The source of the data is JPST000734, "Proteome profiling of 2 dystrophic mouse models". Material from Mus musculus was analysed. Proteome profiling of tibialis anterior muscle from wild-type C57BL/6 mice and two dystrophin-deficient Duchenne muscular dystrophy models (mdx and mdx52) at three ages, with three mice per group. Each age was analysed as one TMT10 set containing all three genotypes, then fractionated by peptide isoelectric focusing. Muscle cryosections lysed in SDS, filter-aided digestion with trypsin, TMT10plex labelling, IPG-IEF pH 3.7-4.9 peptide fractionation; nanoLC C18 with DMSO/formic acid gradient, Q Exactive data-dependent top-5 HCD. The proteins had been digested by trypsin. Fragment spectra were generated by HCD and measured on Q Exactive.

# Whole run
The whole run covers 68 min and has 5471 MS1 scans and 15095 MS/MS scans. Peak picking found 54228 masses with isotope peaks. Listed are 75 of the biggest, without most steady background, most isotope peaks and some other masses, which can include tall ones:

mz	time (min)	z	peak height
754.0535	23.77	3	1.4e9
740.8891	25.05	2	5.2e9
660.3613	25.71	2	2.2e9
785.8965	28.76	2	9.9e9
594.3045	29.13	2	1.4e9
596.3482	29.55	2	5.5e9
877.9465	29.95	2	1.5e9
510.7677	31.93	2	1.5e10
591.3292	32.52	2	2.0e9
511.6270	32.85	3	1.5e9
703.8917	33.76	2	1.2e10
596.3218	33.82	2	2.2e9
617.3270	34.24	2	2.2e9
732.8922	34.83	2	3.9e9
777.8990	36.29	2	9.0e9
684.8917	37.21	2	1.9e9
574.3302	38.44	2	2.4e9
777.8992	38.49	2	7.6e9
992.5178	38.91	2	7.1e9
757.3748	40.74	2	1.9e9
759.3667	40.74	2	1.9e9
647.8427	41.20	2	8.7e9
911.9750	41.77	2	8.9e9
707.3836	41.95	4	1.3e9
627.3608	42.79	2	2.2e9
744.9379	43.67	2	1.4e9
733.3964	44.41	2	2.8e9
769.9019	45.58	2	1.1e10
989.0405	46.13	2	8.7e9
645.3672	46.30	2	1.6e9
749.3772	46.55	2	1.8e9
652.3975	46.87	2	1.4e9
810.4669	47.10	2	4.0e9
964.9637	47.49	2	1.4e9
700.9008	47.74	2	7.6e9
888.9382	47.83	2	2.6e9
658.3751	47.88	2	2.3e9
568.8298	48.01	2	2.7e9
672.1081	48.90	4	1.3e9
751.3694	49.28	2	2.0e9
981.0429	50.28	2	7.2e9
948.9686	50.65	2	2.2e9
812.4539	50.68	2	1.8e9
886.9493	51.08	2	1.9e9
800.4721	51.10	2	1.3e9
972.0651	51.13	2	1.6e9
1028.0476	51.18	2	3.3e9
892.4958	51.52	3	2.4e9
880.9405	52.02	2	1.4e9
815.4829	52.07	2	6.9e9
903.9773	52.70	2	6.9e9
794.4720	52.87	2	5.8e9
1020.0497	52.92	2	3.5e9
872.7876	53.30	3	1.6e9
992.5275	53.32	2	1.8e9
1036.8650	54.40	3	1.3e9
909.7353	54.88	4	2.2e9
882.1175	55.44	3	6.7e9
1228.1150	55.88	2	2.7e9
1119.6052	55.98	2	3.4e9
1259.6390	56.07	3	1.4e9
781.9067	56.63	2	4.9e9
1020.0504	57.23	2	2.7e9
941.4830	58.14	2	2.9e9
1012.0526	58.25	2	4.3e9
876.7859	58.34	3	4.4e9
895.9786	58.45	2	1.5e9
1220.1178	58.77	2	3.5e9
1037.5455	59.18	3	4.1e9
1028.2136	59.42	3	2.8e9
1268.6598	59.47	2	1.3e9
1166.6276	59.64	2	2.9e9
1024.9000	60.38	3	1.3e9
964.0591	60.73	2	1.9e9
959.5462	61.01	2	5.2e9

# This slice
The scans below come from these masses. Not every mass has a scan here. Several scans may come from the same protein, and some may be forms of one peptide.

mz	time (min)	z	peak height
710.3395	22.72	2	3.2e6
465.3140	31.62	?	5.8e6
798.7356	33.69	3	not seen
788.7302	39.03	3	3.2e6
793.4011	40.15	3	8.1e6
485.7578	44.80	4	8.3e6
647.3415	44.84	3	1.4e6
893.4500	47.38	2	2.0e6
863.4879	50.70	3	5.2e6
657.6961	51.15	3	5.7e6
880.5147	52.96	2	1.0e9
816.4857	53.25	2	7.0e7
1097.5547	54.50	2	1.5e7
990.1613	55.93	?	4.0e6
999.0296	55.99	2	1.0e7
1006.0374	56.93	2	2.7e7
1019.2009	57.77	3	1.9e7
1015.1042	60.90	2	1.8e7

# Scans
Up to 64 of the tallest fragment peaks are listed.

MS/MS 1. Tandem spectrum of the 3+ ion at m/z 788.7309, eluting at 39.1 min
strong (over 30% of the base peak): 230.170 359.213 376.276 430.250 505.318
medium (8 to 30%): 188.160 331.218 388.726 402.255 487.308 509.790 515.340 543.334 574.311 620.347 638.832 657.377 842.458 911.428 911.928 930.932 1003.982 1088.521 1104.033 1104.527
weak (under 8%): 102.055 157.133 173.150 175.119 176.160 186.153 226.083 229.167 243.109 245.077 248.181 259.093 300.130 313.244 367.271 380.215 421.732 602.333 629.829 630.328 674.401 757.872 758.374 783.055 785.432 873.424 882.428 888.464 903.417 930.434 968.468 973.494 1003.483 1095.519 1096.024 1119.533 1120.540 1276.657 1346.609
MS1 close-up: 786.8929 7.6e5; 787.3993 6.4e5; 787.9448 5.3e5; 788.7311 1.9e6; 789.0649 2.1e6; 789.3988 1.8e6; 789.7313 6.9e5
First choice: [TMT6plex]-EAINQGMDEELERDEK[TMT6plex] - very high
Source protein: Pyruvate dehydrogenase E1 component subunit beta, mitochondrial (Pdhb, Q9D051)
Fragment annotation: [(376.276, "y1"), (505.318, "y2"), (620.347, "y3"), (388.726, "y4++"), (509.790, "y6++"), (574.311, "y7++"), (1276.657, "y8"), (638.832, "y8++"), (911.428, "y13++"), (1003.483, "y15++"), (359.213, "b1"), (430.250, "b2"), (543.334, "b3"), (657.377, "b4"), (785.432, "b5"), (842.458, "b6"), (973.494, "b7"), (1088.521, "b8"), (1346.609, "b10"), (930.434, "b14++"), (487.308, "y2-H2O"), (602.333, "y3-H2O"), (380.215, "y4-NH3++"), (888.464, "y5-NH3"), (629.829, "y8-H2O++"), (331.218, "a1"), (402.255, "a2"), (515.340, "a3"), (783.055, "precursor-NH3+++"), (243.109, "internal NQ"), (245.077, "internal DE"), (259.093, "internal EE"), (300.130, "internal NQG"), (102.055, "imm. E"), (230.170, "cleaved tag"), (630.328, "y8-H2O++ isotope"), (911.928, "y13++ isotope"), (930.932, "b14++ isotope"), (1003.982, "y15++ isotope")]

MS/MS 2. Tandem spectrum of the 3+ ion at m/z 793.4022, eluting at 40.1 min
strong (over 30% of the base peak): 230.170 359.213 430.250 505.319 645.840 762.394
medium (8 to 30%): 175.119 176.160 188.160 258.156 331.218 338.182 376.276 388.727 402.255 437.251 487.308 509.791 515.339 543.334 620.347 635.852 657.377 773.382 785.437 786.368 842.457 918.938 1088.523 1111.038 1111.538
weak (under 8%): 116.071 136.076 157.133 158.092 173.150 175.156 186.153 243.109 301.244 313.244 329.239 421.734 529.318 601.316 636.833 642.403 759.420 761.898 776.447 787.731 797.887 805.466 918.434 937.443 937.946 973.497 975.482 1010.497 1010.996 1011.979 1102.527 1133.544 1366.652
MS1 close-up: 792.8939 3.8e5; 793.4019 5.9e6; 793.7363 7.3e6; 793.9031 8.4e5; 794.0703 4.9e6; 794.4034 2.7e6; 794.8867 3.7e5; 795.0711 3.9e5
First choice: [TMT6plex]-EAINQGMDE[Methyl]ELERDEK[TMT6plex] - low; or [TMT6plex]-EAINQGMDEE[Methyl]LERDEK[TMT6plex] - low
The peaks do not settle the modification site.
Source protein: Pyruvate dehydrogenase E1 component subunit beta, mitochondrial (Pdhb, Q9D051)
Fragment annotation (best match): [(376.276, "y1"), (505.319, "y2"), (620.347, "y3"), (776.447, "y4"), (388.727, "y4++"), (509.791, "y6++"), (645.840, "y8++"), (918.434, "y13++"), (1010.497, "y15++"), (359.213, "b1"), (430.250, "b2"), (543.334, "b3"), (657.377, "b4"), (785.437, "b5"), (842.457, "b6"), (973.497, "b7"), (1088.523, "b8"), (937.443, "b14++"), (487.308, "y2-H2O"), (759.420, "y4-NH3"), (636.833, "y8-H2O++"), (331.218, "a1"), (402.255, "a2"), (515.339, "a3"), (787.731, "precursor-NH3+++"), (243.109, "internal NQ"), (230.170, "cleaved tag"), (918.938, "y13++ isotope"), (937.946, "b14++ isotope"), (1010.996, "y15++ isotope")]

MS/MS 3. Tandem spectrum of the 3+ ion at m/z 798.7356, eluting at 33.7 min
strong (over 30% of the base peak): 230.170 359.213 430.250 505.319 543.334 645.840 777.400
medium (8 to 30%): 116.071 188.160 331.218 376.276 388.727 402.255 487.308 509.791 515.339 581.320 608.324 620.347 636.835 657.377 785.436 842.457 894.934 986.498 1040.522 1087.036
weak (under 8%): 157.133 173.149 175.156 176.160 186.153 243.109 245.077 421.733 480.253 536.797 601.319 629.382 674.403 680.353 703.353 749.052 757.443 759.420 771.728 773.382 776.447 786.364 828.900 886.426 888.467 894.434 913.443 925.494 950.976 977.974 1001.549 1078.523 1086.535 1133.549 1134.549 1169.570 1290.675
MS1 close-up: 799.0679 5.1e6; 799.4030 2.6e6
Against scan 1, the neutral mass is about 30.01 Da heavier. Shared peaks include that scan's b4, b5, b6, y1, y2, y3, y4++ and y6++.
First choice: [TMT6plex]-EAINQGM[Oxidation]DEE[Methyl]LERDEK[TMT6plex] - moderate; or [TMT6plex]-EAINQGM[Oxidation]DE[Methyl]ELERDEK[TMT6plex] - very low
The peaks do not settle the modification site.
Source protein: Pyruvate dehydrogenase E1 component subunit beta, mitochondrial (Pdhb, Q9D051)
Fragment annotation (best match): [(376.276, "y1"), (505.319, "y2"), (620.347, "y3"), (776.447, "y4"), (388.727, "y4++"), (509.791, "y6++"), (581.320, "y7++"), (1290.675, "y8"), (645.840, "y8++"), (703.353, "y9++"), (359.213, "b1"), (430.250, "b2"), (543.334, "b3"), (657.377, "b4"), (785.436, "b5"), (842.457, "b6"), (487.308, "y2-H2O"), (759.420, "y4-NH3"), (888.467, "y5-NH3"), (1001.549, "y6-NH3"), (636.835, "y8-H2O++"), (925.494, "b7-CH4SO"), (1040.522, "b8-CH4SO"), (1169.570, "b9-CH4SO"), (331.218, "a1"), (402.255, "a2"), (515.339, "a3"), (629.382, "a4"), (757.443, "a5"), (777.400, "precursor-CH4SO+++"), (243.109, "internal NQ"), (245.077, "internal DE"), (230.170, "cleaved tag")]

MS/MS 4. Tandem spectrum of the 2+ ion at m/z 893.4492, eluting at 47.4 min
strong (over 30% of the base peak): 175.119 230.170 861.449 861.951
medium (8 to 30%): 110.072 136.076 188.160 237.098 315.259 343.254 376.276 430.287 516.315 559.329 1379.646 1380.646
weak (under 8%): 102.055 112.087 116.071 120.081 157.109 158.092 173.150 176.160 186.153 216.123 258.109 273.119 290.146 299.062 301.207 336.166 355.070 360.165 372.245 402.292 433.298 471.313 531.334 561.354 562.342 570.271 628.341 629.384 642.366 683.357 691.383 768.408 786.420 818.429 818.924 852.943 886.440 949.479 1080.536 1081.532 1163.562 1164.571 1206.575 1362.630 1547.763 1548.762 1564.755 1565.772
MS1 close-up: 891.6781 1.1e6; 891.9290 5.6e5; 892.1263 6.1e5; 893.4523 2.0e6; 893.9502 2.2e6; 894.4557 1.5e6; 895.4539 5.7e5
First choice: [TMT6plex]-ISEM[Oxidation]GSYQELLDR - very high
Source protein: Multidrug resistance-associated protein 1 (Abcc1, O35379)
Fragment annotation: [(175.119, "y1"), (290.146, "y2"), (516.315, "y4"), (1080.536, "y9"), (343.254, "b1"), (430.287, "b2"), (559.329, "b3"), (157.109, "y1-H2O"), (158.092, "y1-NH3"), (273.119, "y2-NH3"), (1379.646, "y12-CH4SO"), (642.366, "b4-CH4SO"), (786.420, "b6-CH4SO"), (949.479, "b7-CH4SO"), (315.259, "a1"), (402.292, "a2"), (531.334, "a3"), (861.449, "precursor-CH4SO++"), (102.055, "imm. E"), (112.087, "imm. R-NH3"), (136.076, "imm. Y"), (230.170, "cleaved tag"), (861.951, "precursor-CH4SO++ isotope"), (1081.532, "y9 isotope"), (1380.646, "y12-CH4SO isotope")]

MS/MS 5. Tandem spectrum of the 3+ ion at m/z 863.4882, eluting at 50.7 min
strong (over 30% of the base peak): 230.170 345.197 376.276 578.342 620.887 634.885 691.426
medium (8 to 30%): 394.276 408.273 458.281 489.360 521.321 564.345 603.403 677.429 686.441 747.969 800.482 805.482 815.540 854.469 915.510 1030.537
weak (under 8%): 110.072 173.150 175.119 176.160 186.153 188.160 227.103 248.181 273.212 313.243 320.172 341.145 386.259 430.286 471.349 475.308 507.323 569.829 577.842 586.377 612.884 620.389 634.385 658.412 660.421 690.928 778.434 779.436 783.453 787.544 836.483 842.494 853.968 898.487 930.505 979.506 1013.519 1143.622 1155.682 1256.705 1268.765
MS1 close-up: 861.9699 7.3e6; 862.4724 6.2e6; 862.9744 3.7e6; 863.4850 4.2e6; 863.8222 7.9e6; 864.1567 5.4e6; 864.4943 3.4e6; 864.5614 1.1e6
First choice: [TMT6plex]-DLK[TMT6plex]PENILLDDNM[Oxidation]NIK[TMT6plex] - very high
Source protein: Phosphorylase b kinase gamma catalytic chain, skeletal muscle/heart isoform (Phkg1, P07934)
Fragment annotation: [(376.276, "y1"), (489.360, "y2"), (603.403, "y3"), (979.506, "y6"), (345.197, "b1"), (458.281, "b2"), (815.540, "b3"), (408.273, "b3++"), (521.321, "b5++"), (1155.682, "b6"), (578.342, "b6++"), (1268.765, "b7"), (634.885, "b7++"), (691.426, "b8++"), (747.969, "b9++"), (805.482, "b10++"), (471.349, "y2-H2O"), (586.377, "y3-NH3"), (686.441, "y4-CH4SO"), (800.482, "y5-CH4SO"), (915.510, "y6-CH4SO"), (1030.537, "y7-CH4SO"), (1143.622, "y8-CH4SO"), (1256.705, "y9-CH4SO"), (569.829, "b6-NH3++"), (430.286, "a2"), (787.544, "a3"), (227.103, "internal PE"), (341.145, "internal PEN"), (230.170, "cleaved tag")]

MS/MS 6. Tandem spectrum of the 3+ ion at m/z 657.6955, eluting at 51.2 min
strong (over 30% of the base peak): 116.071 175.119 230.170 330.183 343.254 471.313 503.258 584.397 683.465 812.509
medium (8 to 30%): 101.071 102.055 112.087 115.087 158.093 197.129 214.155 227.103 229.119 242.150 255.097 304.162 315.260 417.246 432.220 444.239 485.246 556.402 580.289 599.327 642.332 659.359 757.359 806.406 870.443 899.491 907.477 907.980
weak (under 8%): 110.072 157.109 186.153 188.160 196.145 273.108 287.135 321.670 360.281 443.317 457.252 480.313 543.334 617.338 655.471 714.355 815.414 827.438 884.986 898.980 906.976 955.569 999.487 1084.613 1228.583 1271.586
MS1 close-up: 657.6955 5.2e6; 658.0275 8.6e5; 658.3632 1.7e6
First choice: [TMT6plex]-IQLVEE[Methyl]ELDRAQER - high
Source protein: Tropomyosin alpha-1 chain (Tpm1, P58771) (or a close relative)
Fragment annotation: [(175.119, "y1"), (304.162, "y2"), (432.220, "y3"), (503.258, "y4"), (659.359, "y5"), (330.183, "y5++"), (444.239, "y7++"), (580.289, "y9++"), (343.254, "b1"), (471.313, "b2"), (584.397, "b3"), (683.465, "b4"), (812.509, "b5"), (955.569, "b6"), (1084.613, "b7"), (898.980, "b13++"), (157.109, "y1-H2O"), (158.093, "y1-NH3"), (287.135, "y2-NH3"), (485.246, "y4-H2O"), (642.332, "y5-NH3"), (321.670, "y5-NH3++"), (757.359, "y6-NH3"), (870.443, "y7-NH3"), (999.487, "y8-NH3"), (1271.586, "y10-NH3"), (806.406, "y13-NH3++"), (315.260, "a1"), (443.317, "a2"), (556.402, "a3"), (655.471, "a4"), (214.155, "internal QL-CO"), (229.119, "internal VE"), (242.150, "internal QL"), (255.097, "internal EE[Methyl]-H2O"), (273.108, "internal EE[Methyl]"), (101.071, "imm. Q"), (102.055, "imm. E"), (112.087, "imm. R-NH3"), (230.170, "cleaved tag")]

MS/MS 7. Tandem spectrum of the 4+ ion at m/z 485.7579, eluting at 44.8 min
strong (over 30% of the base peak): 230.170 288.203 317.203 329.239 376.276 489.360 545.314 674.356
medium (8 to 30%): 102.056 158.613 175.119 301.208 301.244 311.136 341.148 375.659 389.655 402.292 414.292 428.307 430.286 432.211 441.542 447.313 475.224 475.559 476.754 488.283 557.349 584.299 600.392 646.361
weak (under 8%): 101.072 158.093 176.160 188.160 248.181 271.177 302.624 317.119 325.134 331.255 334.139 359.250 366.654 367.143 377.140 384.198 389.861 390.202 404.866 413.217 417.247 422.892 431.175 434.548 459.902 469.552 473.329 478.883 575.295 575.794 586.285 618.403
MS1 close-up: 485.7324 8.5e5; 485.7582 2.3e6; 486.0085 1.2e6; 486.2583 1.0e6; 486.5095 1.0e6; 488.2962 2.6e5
First choice: [TMT6plex]-SLDEVSQPAQELK[TMT6plex], carrying a calcium ion in place of two protons (+37.947 Da) at an undetermined site - high
Source protein: Collagen alpha-3(VI) chain (Col6a3, E9PWQ3)
Fragment annotation: [(376.276, "y1"), (489.360, "y2"), (476.754, "y6++"), (584.299, "y8++"), (317.203, "b1"), (430.286, "b2"), (545.314, "b3"), (674.356, "b4"), (359.250, "y1-NH3"), (384.198, "y4-NH3++"), (575.295, "y8-H2O++"), (402.292, "a2"), (646.361, "a4"), (431.175, "internal DEVS"), (101.072, "imm. Q"), (102.056, "imm. E"), (230.170, "cleaved tag"), (575.794, "y8-H2O++ isotope")]

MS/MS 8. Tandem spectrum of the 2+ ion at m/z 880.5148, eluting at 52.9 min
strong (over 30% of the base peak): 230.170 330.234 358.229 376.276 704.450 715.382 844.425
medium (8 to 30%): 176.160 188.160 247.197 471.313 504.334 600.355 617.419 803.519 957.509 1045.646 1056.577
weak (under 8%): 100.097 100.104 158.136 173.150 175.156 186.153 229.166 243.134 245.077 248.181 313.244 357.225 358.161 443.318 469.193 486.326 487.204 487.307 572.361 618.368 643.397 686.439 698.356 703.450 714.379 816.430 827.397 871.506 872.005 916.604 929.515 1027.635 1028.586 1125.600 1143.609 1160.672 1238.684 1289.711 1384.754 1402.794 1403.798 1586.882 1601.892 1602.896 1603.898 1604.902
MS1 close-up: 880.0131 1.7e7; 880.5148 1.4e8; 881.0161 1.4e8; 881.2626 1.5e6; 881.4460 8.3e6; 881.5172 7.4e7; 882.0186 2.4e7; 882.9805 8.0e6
First choice: [TMT6plex]-QLEDELVSLQK[TMT6plex] - very high
Source protein: Tropomyosin alpha-1 chain (Tpm1, P58771)
Fragment annotation: [(376.276, "y1"), (504.334, "y2"), (617.419, "y3"), (704.450, "y4"), (803.519, "y5"), (916.604, "y6"), (1045.646, "y7"), (1160.672, "y8"), (1289.711, "y9"), (1402.794, "y10"), (358.229, "b1"), (471.313, "b2"), (600.355, "b3"), (715.382, "b4"), (844.425, "b5"), (957.509, "b6"), (1056.577, "b7"), (1143.609, "b8"), (1384.754, "b10"), (486.326, "y2-H2O"), (487.307, "y2-NH3"), (686.439, "y4-H2O"), (1027.635, "y7-H2O"), (698.356, "b4-NH3"), (827.397, "b5-NH3"), (1125.600, "b8-H2O"), (1238.684, "b9-H2O"), (330.234, "a1"), (443.318, "a2"), (572.361, "a3"), (816.430, "a5"), (929.515, "a6"), (1028.586, "a7"), (871.506, "precursor-H2O++"), (872.005, "precursor-NH3++"), (243.134, "internal LE"), (245.077, "internal ED"), (358.161, "internal LED"), (487.204, "internal LEDE"), (230.170, "cleaved tag"), (1403.798, "y10 isotope")]

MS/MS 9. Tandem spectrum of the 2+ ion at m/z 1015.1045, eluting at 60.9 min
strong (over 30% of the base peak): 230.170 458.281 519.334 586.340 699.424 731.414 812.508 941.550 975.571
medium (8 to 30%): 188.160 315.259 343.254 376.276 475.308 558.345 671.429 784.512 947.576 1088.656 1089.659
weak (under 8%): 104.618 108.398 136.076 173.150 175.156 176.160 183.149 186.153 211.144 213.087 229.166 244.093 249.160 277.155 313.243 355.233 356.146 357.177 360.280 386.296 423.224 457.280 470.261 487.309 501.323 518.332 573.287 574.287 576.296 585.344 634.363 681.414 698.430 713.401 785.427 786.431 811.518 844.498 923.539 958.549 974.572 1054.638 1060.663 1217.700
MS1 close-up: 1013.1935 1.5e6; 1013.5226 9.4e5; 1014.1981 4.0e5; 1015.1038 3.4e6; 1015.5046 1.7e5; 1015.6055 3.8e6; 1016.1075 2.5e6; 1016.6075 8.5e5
First choice: [TMT6plex]-LDQLIYIPLPDE[Methyl]K[TMT6plex] - high
Source protein: Transitional endoplasmic reticulum ATPase (Vcp, Q01853)
Fragment annotation: [(376.276, "y1"), (519.334, "y2"), (634.363, "y3"), (731.414, "y4"), (844.498, "y5"), (941.550, "y6"), (1054.638, "y7"), (1217.700, "y8"), (343.254, "b1"), (458.281, "b2"), (586.340, "b3"), (699.424, "b4"), (812.508, "b5"), (975.571, "b6"), (1088.656, "b7"), (501.323, "y2-H2O"), (713.401, "y4-H2O"), (923.539, "y6-H2O"), (681.414, "b4-H2O"), (958.549, "b6-NH3"), (315.259, "a1"), (558.345, "a3"), (671.429, "a4"), (784.512, "a5"), (947.576, "a6"), (1060.663, "a7"), (183.149, "internal IP-CO"), (211.144, "internal IP"), (213.087, "internal PD"), (244.093, "internal DQ"), (249.160, "internal IY-CO"), (277.155, "internal IY"), (355.233, "internal QLI"), (356.146, "internal PDE[Methyl]"), (357.177, "internal DQL"), (423.224, "internal PLPD"), (470.261, "internal DQLI"), (136.076, "imm. Y"), (230.170, "cleaved tag"), (1089.659, "b7 isotope")]

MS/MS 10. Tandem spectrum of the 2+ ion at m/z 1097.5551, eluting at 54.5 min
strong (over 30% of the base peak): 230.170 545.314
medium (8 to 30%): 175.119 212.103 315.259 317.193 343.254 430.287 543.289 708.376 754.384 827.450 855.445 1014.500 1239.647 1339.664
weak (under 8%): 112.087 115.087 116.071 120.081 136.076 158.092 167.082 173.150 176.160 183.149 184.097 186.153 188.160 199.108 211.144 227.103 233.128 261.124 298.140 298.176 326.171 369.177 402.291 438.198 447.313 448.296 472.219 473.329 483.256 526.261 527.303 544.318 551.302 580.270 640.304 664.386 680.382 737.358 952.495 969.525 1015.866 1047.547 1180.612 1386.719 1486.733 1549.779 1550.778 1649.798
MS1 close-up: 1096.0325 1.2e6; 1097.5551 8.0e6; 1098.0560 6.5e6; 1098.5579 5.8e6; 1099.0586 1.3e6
First choice: [TMT6plex]-LSDYFPK[Succinyl]PYPNPEAAR - high
Source protein: Cytochrome c1, heme protein, mitochondrial (Cyc1, Q9D0M3)
Fragment annotation: [(175.119, "y1"), (317.193, "y3"), (543.289, "y5"), (754.384, "y7"), (1014.500, "y9"), (1339.664, "y11"), (1486.733, "y12"), (1649.798, "y13"), (343.254, "b1"), (430.287, "b2"), (545.314, "b3"), (708.376, "b4"), (855.445, "b5"), (952.495, "b6"), (1180.612, "b7"), (158.092, "y1-NH3"), (526.261, "y5-NH3"), (640.304, "y6-NH3"), (737.358, "y7-NH3"), (527.303, "b3-H2O"), (315.259, "a1"), (402.291, "a2"), (680.382, "a4"), (827.450, "a5"), (199.108, "internal PE-CO"), (212.103, "internal PN"), (227.103, "internal PE"), (233.128, "internal PY-CO"), (261.124, "internal PY"), (298.140, "internal PEA"), (298.176, "internal PK[Succinyl]-CO"), (326.171, "internal PK[Succinyl]"), (369.177, "internal PEAA"), (438.198, "internal PNPE"), (472.219, "internal PYPN"), (580.270, "internal PNPEAA"), (112.087, "imm. R-NH3"), (120.081, "imm. F"), (136.076, "imm. Y"), (230.170, "cleaved tag")]

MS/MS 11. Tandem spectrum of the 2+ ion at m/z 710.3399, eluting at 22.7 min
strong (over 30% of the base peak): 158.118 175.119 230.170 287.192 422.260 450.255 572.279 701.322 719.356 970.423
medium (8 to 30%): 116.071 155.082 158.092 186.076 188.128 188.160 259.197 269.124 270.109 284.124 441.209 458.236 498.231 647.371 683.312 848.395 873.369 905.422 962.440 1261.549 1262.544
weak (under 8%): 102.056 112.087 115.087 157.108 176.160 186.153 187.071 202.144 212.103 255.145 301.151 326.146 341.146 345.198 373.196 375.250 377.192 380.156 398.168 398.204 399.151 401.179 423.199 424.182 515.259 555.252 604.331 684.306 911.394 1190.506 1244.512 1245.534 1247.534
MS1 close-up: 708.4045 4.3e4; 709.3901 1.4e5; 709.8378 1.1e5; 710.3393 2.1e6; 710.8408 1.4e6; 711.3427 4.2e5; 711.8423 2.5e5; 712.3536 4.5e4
First choice: [TMT6plex]-GYPGDEGGPGER - very high
Source protein: Collagen alpha-3(VI) chain (Col6a3, E9PWQ3)
Fragment annotation: [(175.119, "y1"), (458.236, "y4"), (515.259, "y5"), (572.279, "y6"), (701.322, "y7"), (873.369, "y9"), (970.423, "y10"), (287.192, "b1"), (450.255, "b2"), (604.331, "b4"), (719.356, "b5"), (848.395, "b6"), (905.422, "b7"), (962.440, "b8"), (157.108, "y1-H2O"), (158.092, "y1-NH3"), (441.209, "y4-NH3"), (498.231, "y5-NH3"), (555.252, "y6-NH3"), (683.312, "y7-H2O"), (259.197, "a1"), (422.260, "a2"), (155.082, "internal PG"), (187.071, "internal EG"), (212.103, "internal GGP"), (269.124, "internal GGPG"), (270.109, "internal PGD"), (284.124, "internal PGE"), (341.146, "internal EGGP"), (399.151, "internal PGDE"), (102.056, "imm. E"), (112.087, "imm. R-NH3"), (230.170, "cleaved tag")]

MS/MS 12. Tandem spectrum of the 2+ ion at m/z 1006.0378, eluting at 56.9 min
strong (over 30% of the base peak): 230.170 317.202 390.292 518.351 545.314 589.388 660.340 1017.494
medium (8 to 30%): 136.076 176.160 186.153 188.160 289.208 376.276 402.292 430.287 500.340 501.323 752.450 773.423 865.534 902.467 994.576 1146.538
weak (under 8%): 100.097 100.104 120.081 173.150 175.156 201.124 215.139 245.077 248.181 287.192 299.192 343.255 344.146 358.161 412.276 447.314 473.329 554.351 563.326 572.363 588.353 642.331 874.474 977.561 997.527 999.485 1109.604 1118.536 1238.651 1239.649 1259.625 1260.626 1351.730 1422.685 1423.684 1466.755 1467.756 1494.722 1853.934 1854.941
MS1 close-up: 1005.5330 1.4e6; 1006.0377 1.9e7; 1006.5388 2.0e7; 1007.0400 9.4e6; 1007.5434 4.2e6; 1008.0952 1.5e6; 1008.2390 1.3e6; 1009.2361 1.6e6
First choice: none found

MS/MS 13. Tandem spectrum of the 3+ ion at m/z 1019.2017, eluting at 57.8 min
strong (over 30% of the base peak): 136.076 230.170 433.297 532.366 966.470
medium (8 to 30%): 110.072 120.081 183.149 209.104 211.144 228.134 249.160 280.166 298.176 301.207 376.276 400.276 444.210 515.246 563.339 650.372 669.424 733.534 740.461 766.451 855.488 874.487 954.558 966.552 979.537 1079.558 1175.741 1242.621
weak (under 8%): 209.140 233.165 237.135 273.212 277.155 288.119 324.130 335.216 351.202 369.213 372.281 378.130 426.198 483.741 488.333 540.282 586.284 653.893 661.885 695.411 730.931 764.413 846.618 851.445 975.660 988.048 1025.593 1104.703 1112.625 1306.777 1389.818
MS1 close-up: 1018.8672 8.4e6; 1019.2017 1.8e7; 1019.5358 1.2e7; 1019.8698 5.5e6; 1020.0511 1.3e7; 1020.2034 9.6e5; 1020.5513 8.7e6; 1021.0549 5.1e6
First choice: [TMT6plex]-AVYSNSDIYLFDDPLSAVDAHVGK[TMT6plex] at M+1 - very high
Source protein: Multidrug resistance-associated protein 1 (Abcc1, O35379)
Fragment annotation: [(376.276, "y1"), (433.297, "y2"), (532.366, "y3"), (669.424, "y4"), (335.216, "y4++"), (740.461, "y5"), (855.488, "y6"), (954.558, "y7"), (1025.593, "y8"), (1112.625, "y9"), (661.885, "y11++"), (301.207, "b1"), (400.276, "b2"), (563.339, "b3"), (650.372, "b4"), (764.413, "b5"), (851.445, "b6"), (966.470, "b7"), (1079.558, "b8"), (1242.621, "b9"), (273.212, "a1"), (372.281, "a2"), (183.149, "internal PL-CO"), (209.104, "internal AH"), (209.140, "internal HV-CO"), (211.144, "internal PL"), (237.135, "internal HV"), (249.160, "internal IY-CO"), (277.155, "internal IY"), (280.166, "internal PLS-H2O"), (298.176, "internal PLS"), (324.130, "internal DAH"), (369.213, "internal PLSA"), (378.130, "internal FDD"), (110.072, "imm. H"), (120.081, "imm. F"), (136.076, "imm. Y"), (230.170, "cleaved tag")]

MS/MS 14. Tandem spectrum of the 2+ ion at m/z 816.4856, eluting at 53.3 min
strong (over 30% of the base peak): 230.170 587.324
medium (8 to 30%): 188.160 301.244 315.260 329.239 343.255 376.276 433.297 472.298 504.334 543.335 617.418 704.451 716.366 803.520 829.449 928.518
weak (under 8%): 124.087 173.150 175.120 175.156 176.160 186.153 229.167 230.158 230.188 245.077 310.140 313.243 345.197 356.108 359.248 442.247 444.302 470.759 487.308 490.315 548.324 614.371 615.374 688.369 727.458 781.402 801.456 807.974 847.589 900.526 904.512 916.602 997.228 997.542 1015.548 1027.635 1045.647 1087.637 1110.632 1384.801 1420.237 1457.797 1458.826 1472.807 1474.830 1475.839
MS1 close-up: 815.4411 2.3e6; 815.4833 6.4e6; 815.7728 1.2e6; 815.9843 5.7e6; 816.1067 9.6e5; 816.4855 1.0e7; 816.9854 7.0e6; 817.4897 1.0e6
Against scan 8, the neutral mass is about 128.06 Da lighter. The peaks in common include scan 8's y1, y2, y3, y4, y5, y6 and y7. Shifted by that mass: scan 8's b2 to 343.255 (b1 here), b3 to 472.298 (b2 here), b4 to 587.324 (b3 here), b5 to 716.366 (b4 here), b6 to 829.449 (b5 here).
First choice: [TMT6plex]-LEDELVSLQK[TMT6plex] - very high
Source protein: Tropomyosin alpha-1 chain (Tpm1, P58771)
Fragment annotation: [(376.276, "y1"), (504.334, "y2"), (617.418, "y3"), (704.451, "y4"), (803.520, "y5"), (916.602, "y6"), (1045.647, "y7"), (343.255, "b1"), (472.298, "b2"), (587.324, "b3"), (716.366, "b4"), (829.449, "b5"), (928.518, "b6"), (1015.548, "b7"), (359.248, "y1-NH3"), (487.308, "y2-NH3"), (1027.635, "y7-H2O"), (997.542, "b7-H2O"), (1110.632, "b8-H2O"), (315.260, "a1"), (444.302, "a2"), (688.369, "a4"), (801.456, "a5"), (900.526, "a6"), (807.974, "precursor-NH3++"), (245.077, "internal ED"), (230.170, "cleaved tag")]

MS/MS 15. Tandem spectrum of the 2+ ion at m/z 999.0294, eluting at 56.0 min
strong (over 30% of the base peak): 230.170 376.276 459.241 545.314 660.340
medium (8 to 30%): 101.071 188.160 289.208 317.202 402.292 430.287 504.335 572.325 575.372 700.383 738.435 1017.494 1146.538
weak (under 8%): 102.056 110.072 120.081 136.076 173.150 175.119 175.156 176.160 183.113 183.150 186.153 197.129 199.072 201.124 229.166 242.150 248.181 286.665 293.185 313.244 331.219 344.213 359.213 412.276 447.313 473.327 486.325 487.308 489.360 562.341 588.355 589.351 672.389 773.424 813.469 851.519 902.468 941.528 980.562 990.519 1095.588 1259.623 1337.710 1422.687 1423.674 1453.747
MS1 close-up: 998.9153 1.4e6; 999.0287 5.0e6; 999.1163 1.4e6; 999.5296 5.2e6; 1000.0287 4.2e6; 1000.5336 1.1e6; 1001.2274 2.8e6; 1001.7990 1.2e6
First choice: [TMT6plex]-SIDDLEDELYAQK[TMT6plex] - very high
Source protein: Tropomyosin alpha-1 chain (Tpm1, P58771)
Fragment annotation: [(376.276, "y1"), (504.335, "y2"), (575.372, "y3"), (738.435, "y4"), (851.519, "y5"), (980.562, "y6"), (1095.588, "y7"), (1337.710, "y9"), (317.202, "b1"), (430.287, "b2"), (545.314, "b3"), (660.340, "b4"), (773.424, "b5"), (902.468, "b6"), (1017.494, "b7"), (1146.538, "b8"), (1259.623, "b9"), (1422.687, "b10"), (486.325, "y2-H2O"), (487.308, "y2-NH3"), (412.276, "b2-H2O"), (289.208, "a1"), (402.292, "a2"), (990.519, "precursor-NH3++"), (101.071, "imm. Q"), (102.056, "imm. E"), (136.076, "imm. Y"), (230.170, "cleaved tag")]

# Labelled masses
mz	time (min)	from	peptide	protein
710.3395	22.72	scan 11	[TMT6plex]-GYPGDEGGPGER	Col6a3
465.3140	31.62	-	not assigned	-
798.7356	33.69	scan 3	[TMT6plex]-EAINQGM[Oxidation]DEE[Methyl]LERDEK[TMT6plex] (site uncertain)	Pdhb
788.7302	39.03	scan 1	[TMT6plex]-EAINQGMDEELERDEK[TMT6plex]	Pdhb
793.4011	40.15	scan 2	[TMT6plex]-EAINQGMDE[Methyl]ELERDEK[TMT6plex] (site uncertain)	Pdhb
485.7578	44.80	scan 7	[TMT6plex]-SLDEVSQPAQELK[TMT6plex] + a calcium ion in place of two protons (+37.947 Da) (site open)	Col6a3
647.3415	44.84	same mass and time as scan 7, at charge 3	[TMT6plex]-SLDEVSQPAQELK[TMT6plex] plus a calcium ion in place of two protons (+37.947 Da), site not determined	Col6a3
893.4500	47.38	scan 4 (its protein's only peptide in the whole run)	[TMT6plex]-ISEM[Oxidation]GSYQELLDR	Abcc1 (rests on one peptide)
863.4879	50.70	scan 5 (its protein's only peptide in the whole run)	[TMT6plex]-DLK[TMT6plex]PENILLDDNM[Oxidation]NIK[TMT6plex]	Phkg1 (rests on one peptide)
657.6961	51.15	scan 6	[TMT6plex]-IQLVEE[Methyl]ELDRAQER	Tpm1 (or a close relative)
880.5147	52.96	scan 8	[TMT6plex]-QLEDELVSLQK[TMT6plex]	Tpm1
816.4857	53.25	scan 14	[TMT6plex]-LEDELVSLQK[TMT6plex]	Tpm1
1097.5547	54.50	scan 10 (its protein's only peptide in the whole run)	[TMT6plex]-LSDYFPK[Succinyl]PYPNPEAAR	Cyc1 (rests on one peptide)
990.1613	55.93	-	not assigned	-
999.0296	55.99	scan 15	[TMT6plex]-SIDDLEDELYAQK[TMT6plex]	Tpm1
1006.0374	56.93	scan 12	not assigned	-
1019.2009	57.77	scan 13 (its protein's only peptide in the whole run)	[TMT6plex]-AVYSNSDIYLFDDPLSAVDAHVGK[TMT6plex] at M+1	Abcc1 (rests on one peptide)
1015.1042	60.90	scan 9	[TMT6plex]-LDQLIYIPLPDE[Methyl]K[TMT6plex]	Vcp

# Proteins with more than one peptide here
- Scans 4 and 13: 2 peptides of Multidrug resistance-associated protein 1 (Abcc1, O35379). These scans cover residues 781-804 and 846-858 of its 1528 residues.
- Scans 6, 8, 14 and 15: 4 peptides of Tropomyosin alpha-1 chain (Tpm1, P58771). These scans cover residues 38-48, 92-105 and 252-264 of its 284 residues. 1 of the peptides could also come from a close relative.
- Scans 7 and 11: 2 peptides of Collagen alpha-3(VI) chain (Col6a3, E9PWQ3). These scans cover residues 560-572 and 2059-2070 of its 3284 residues.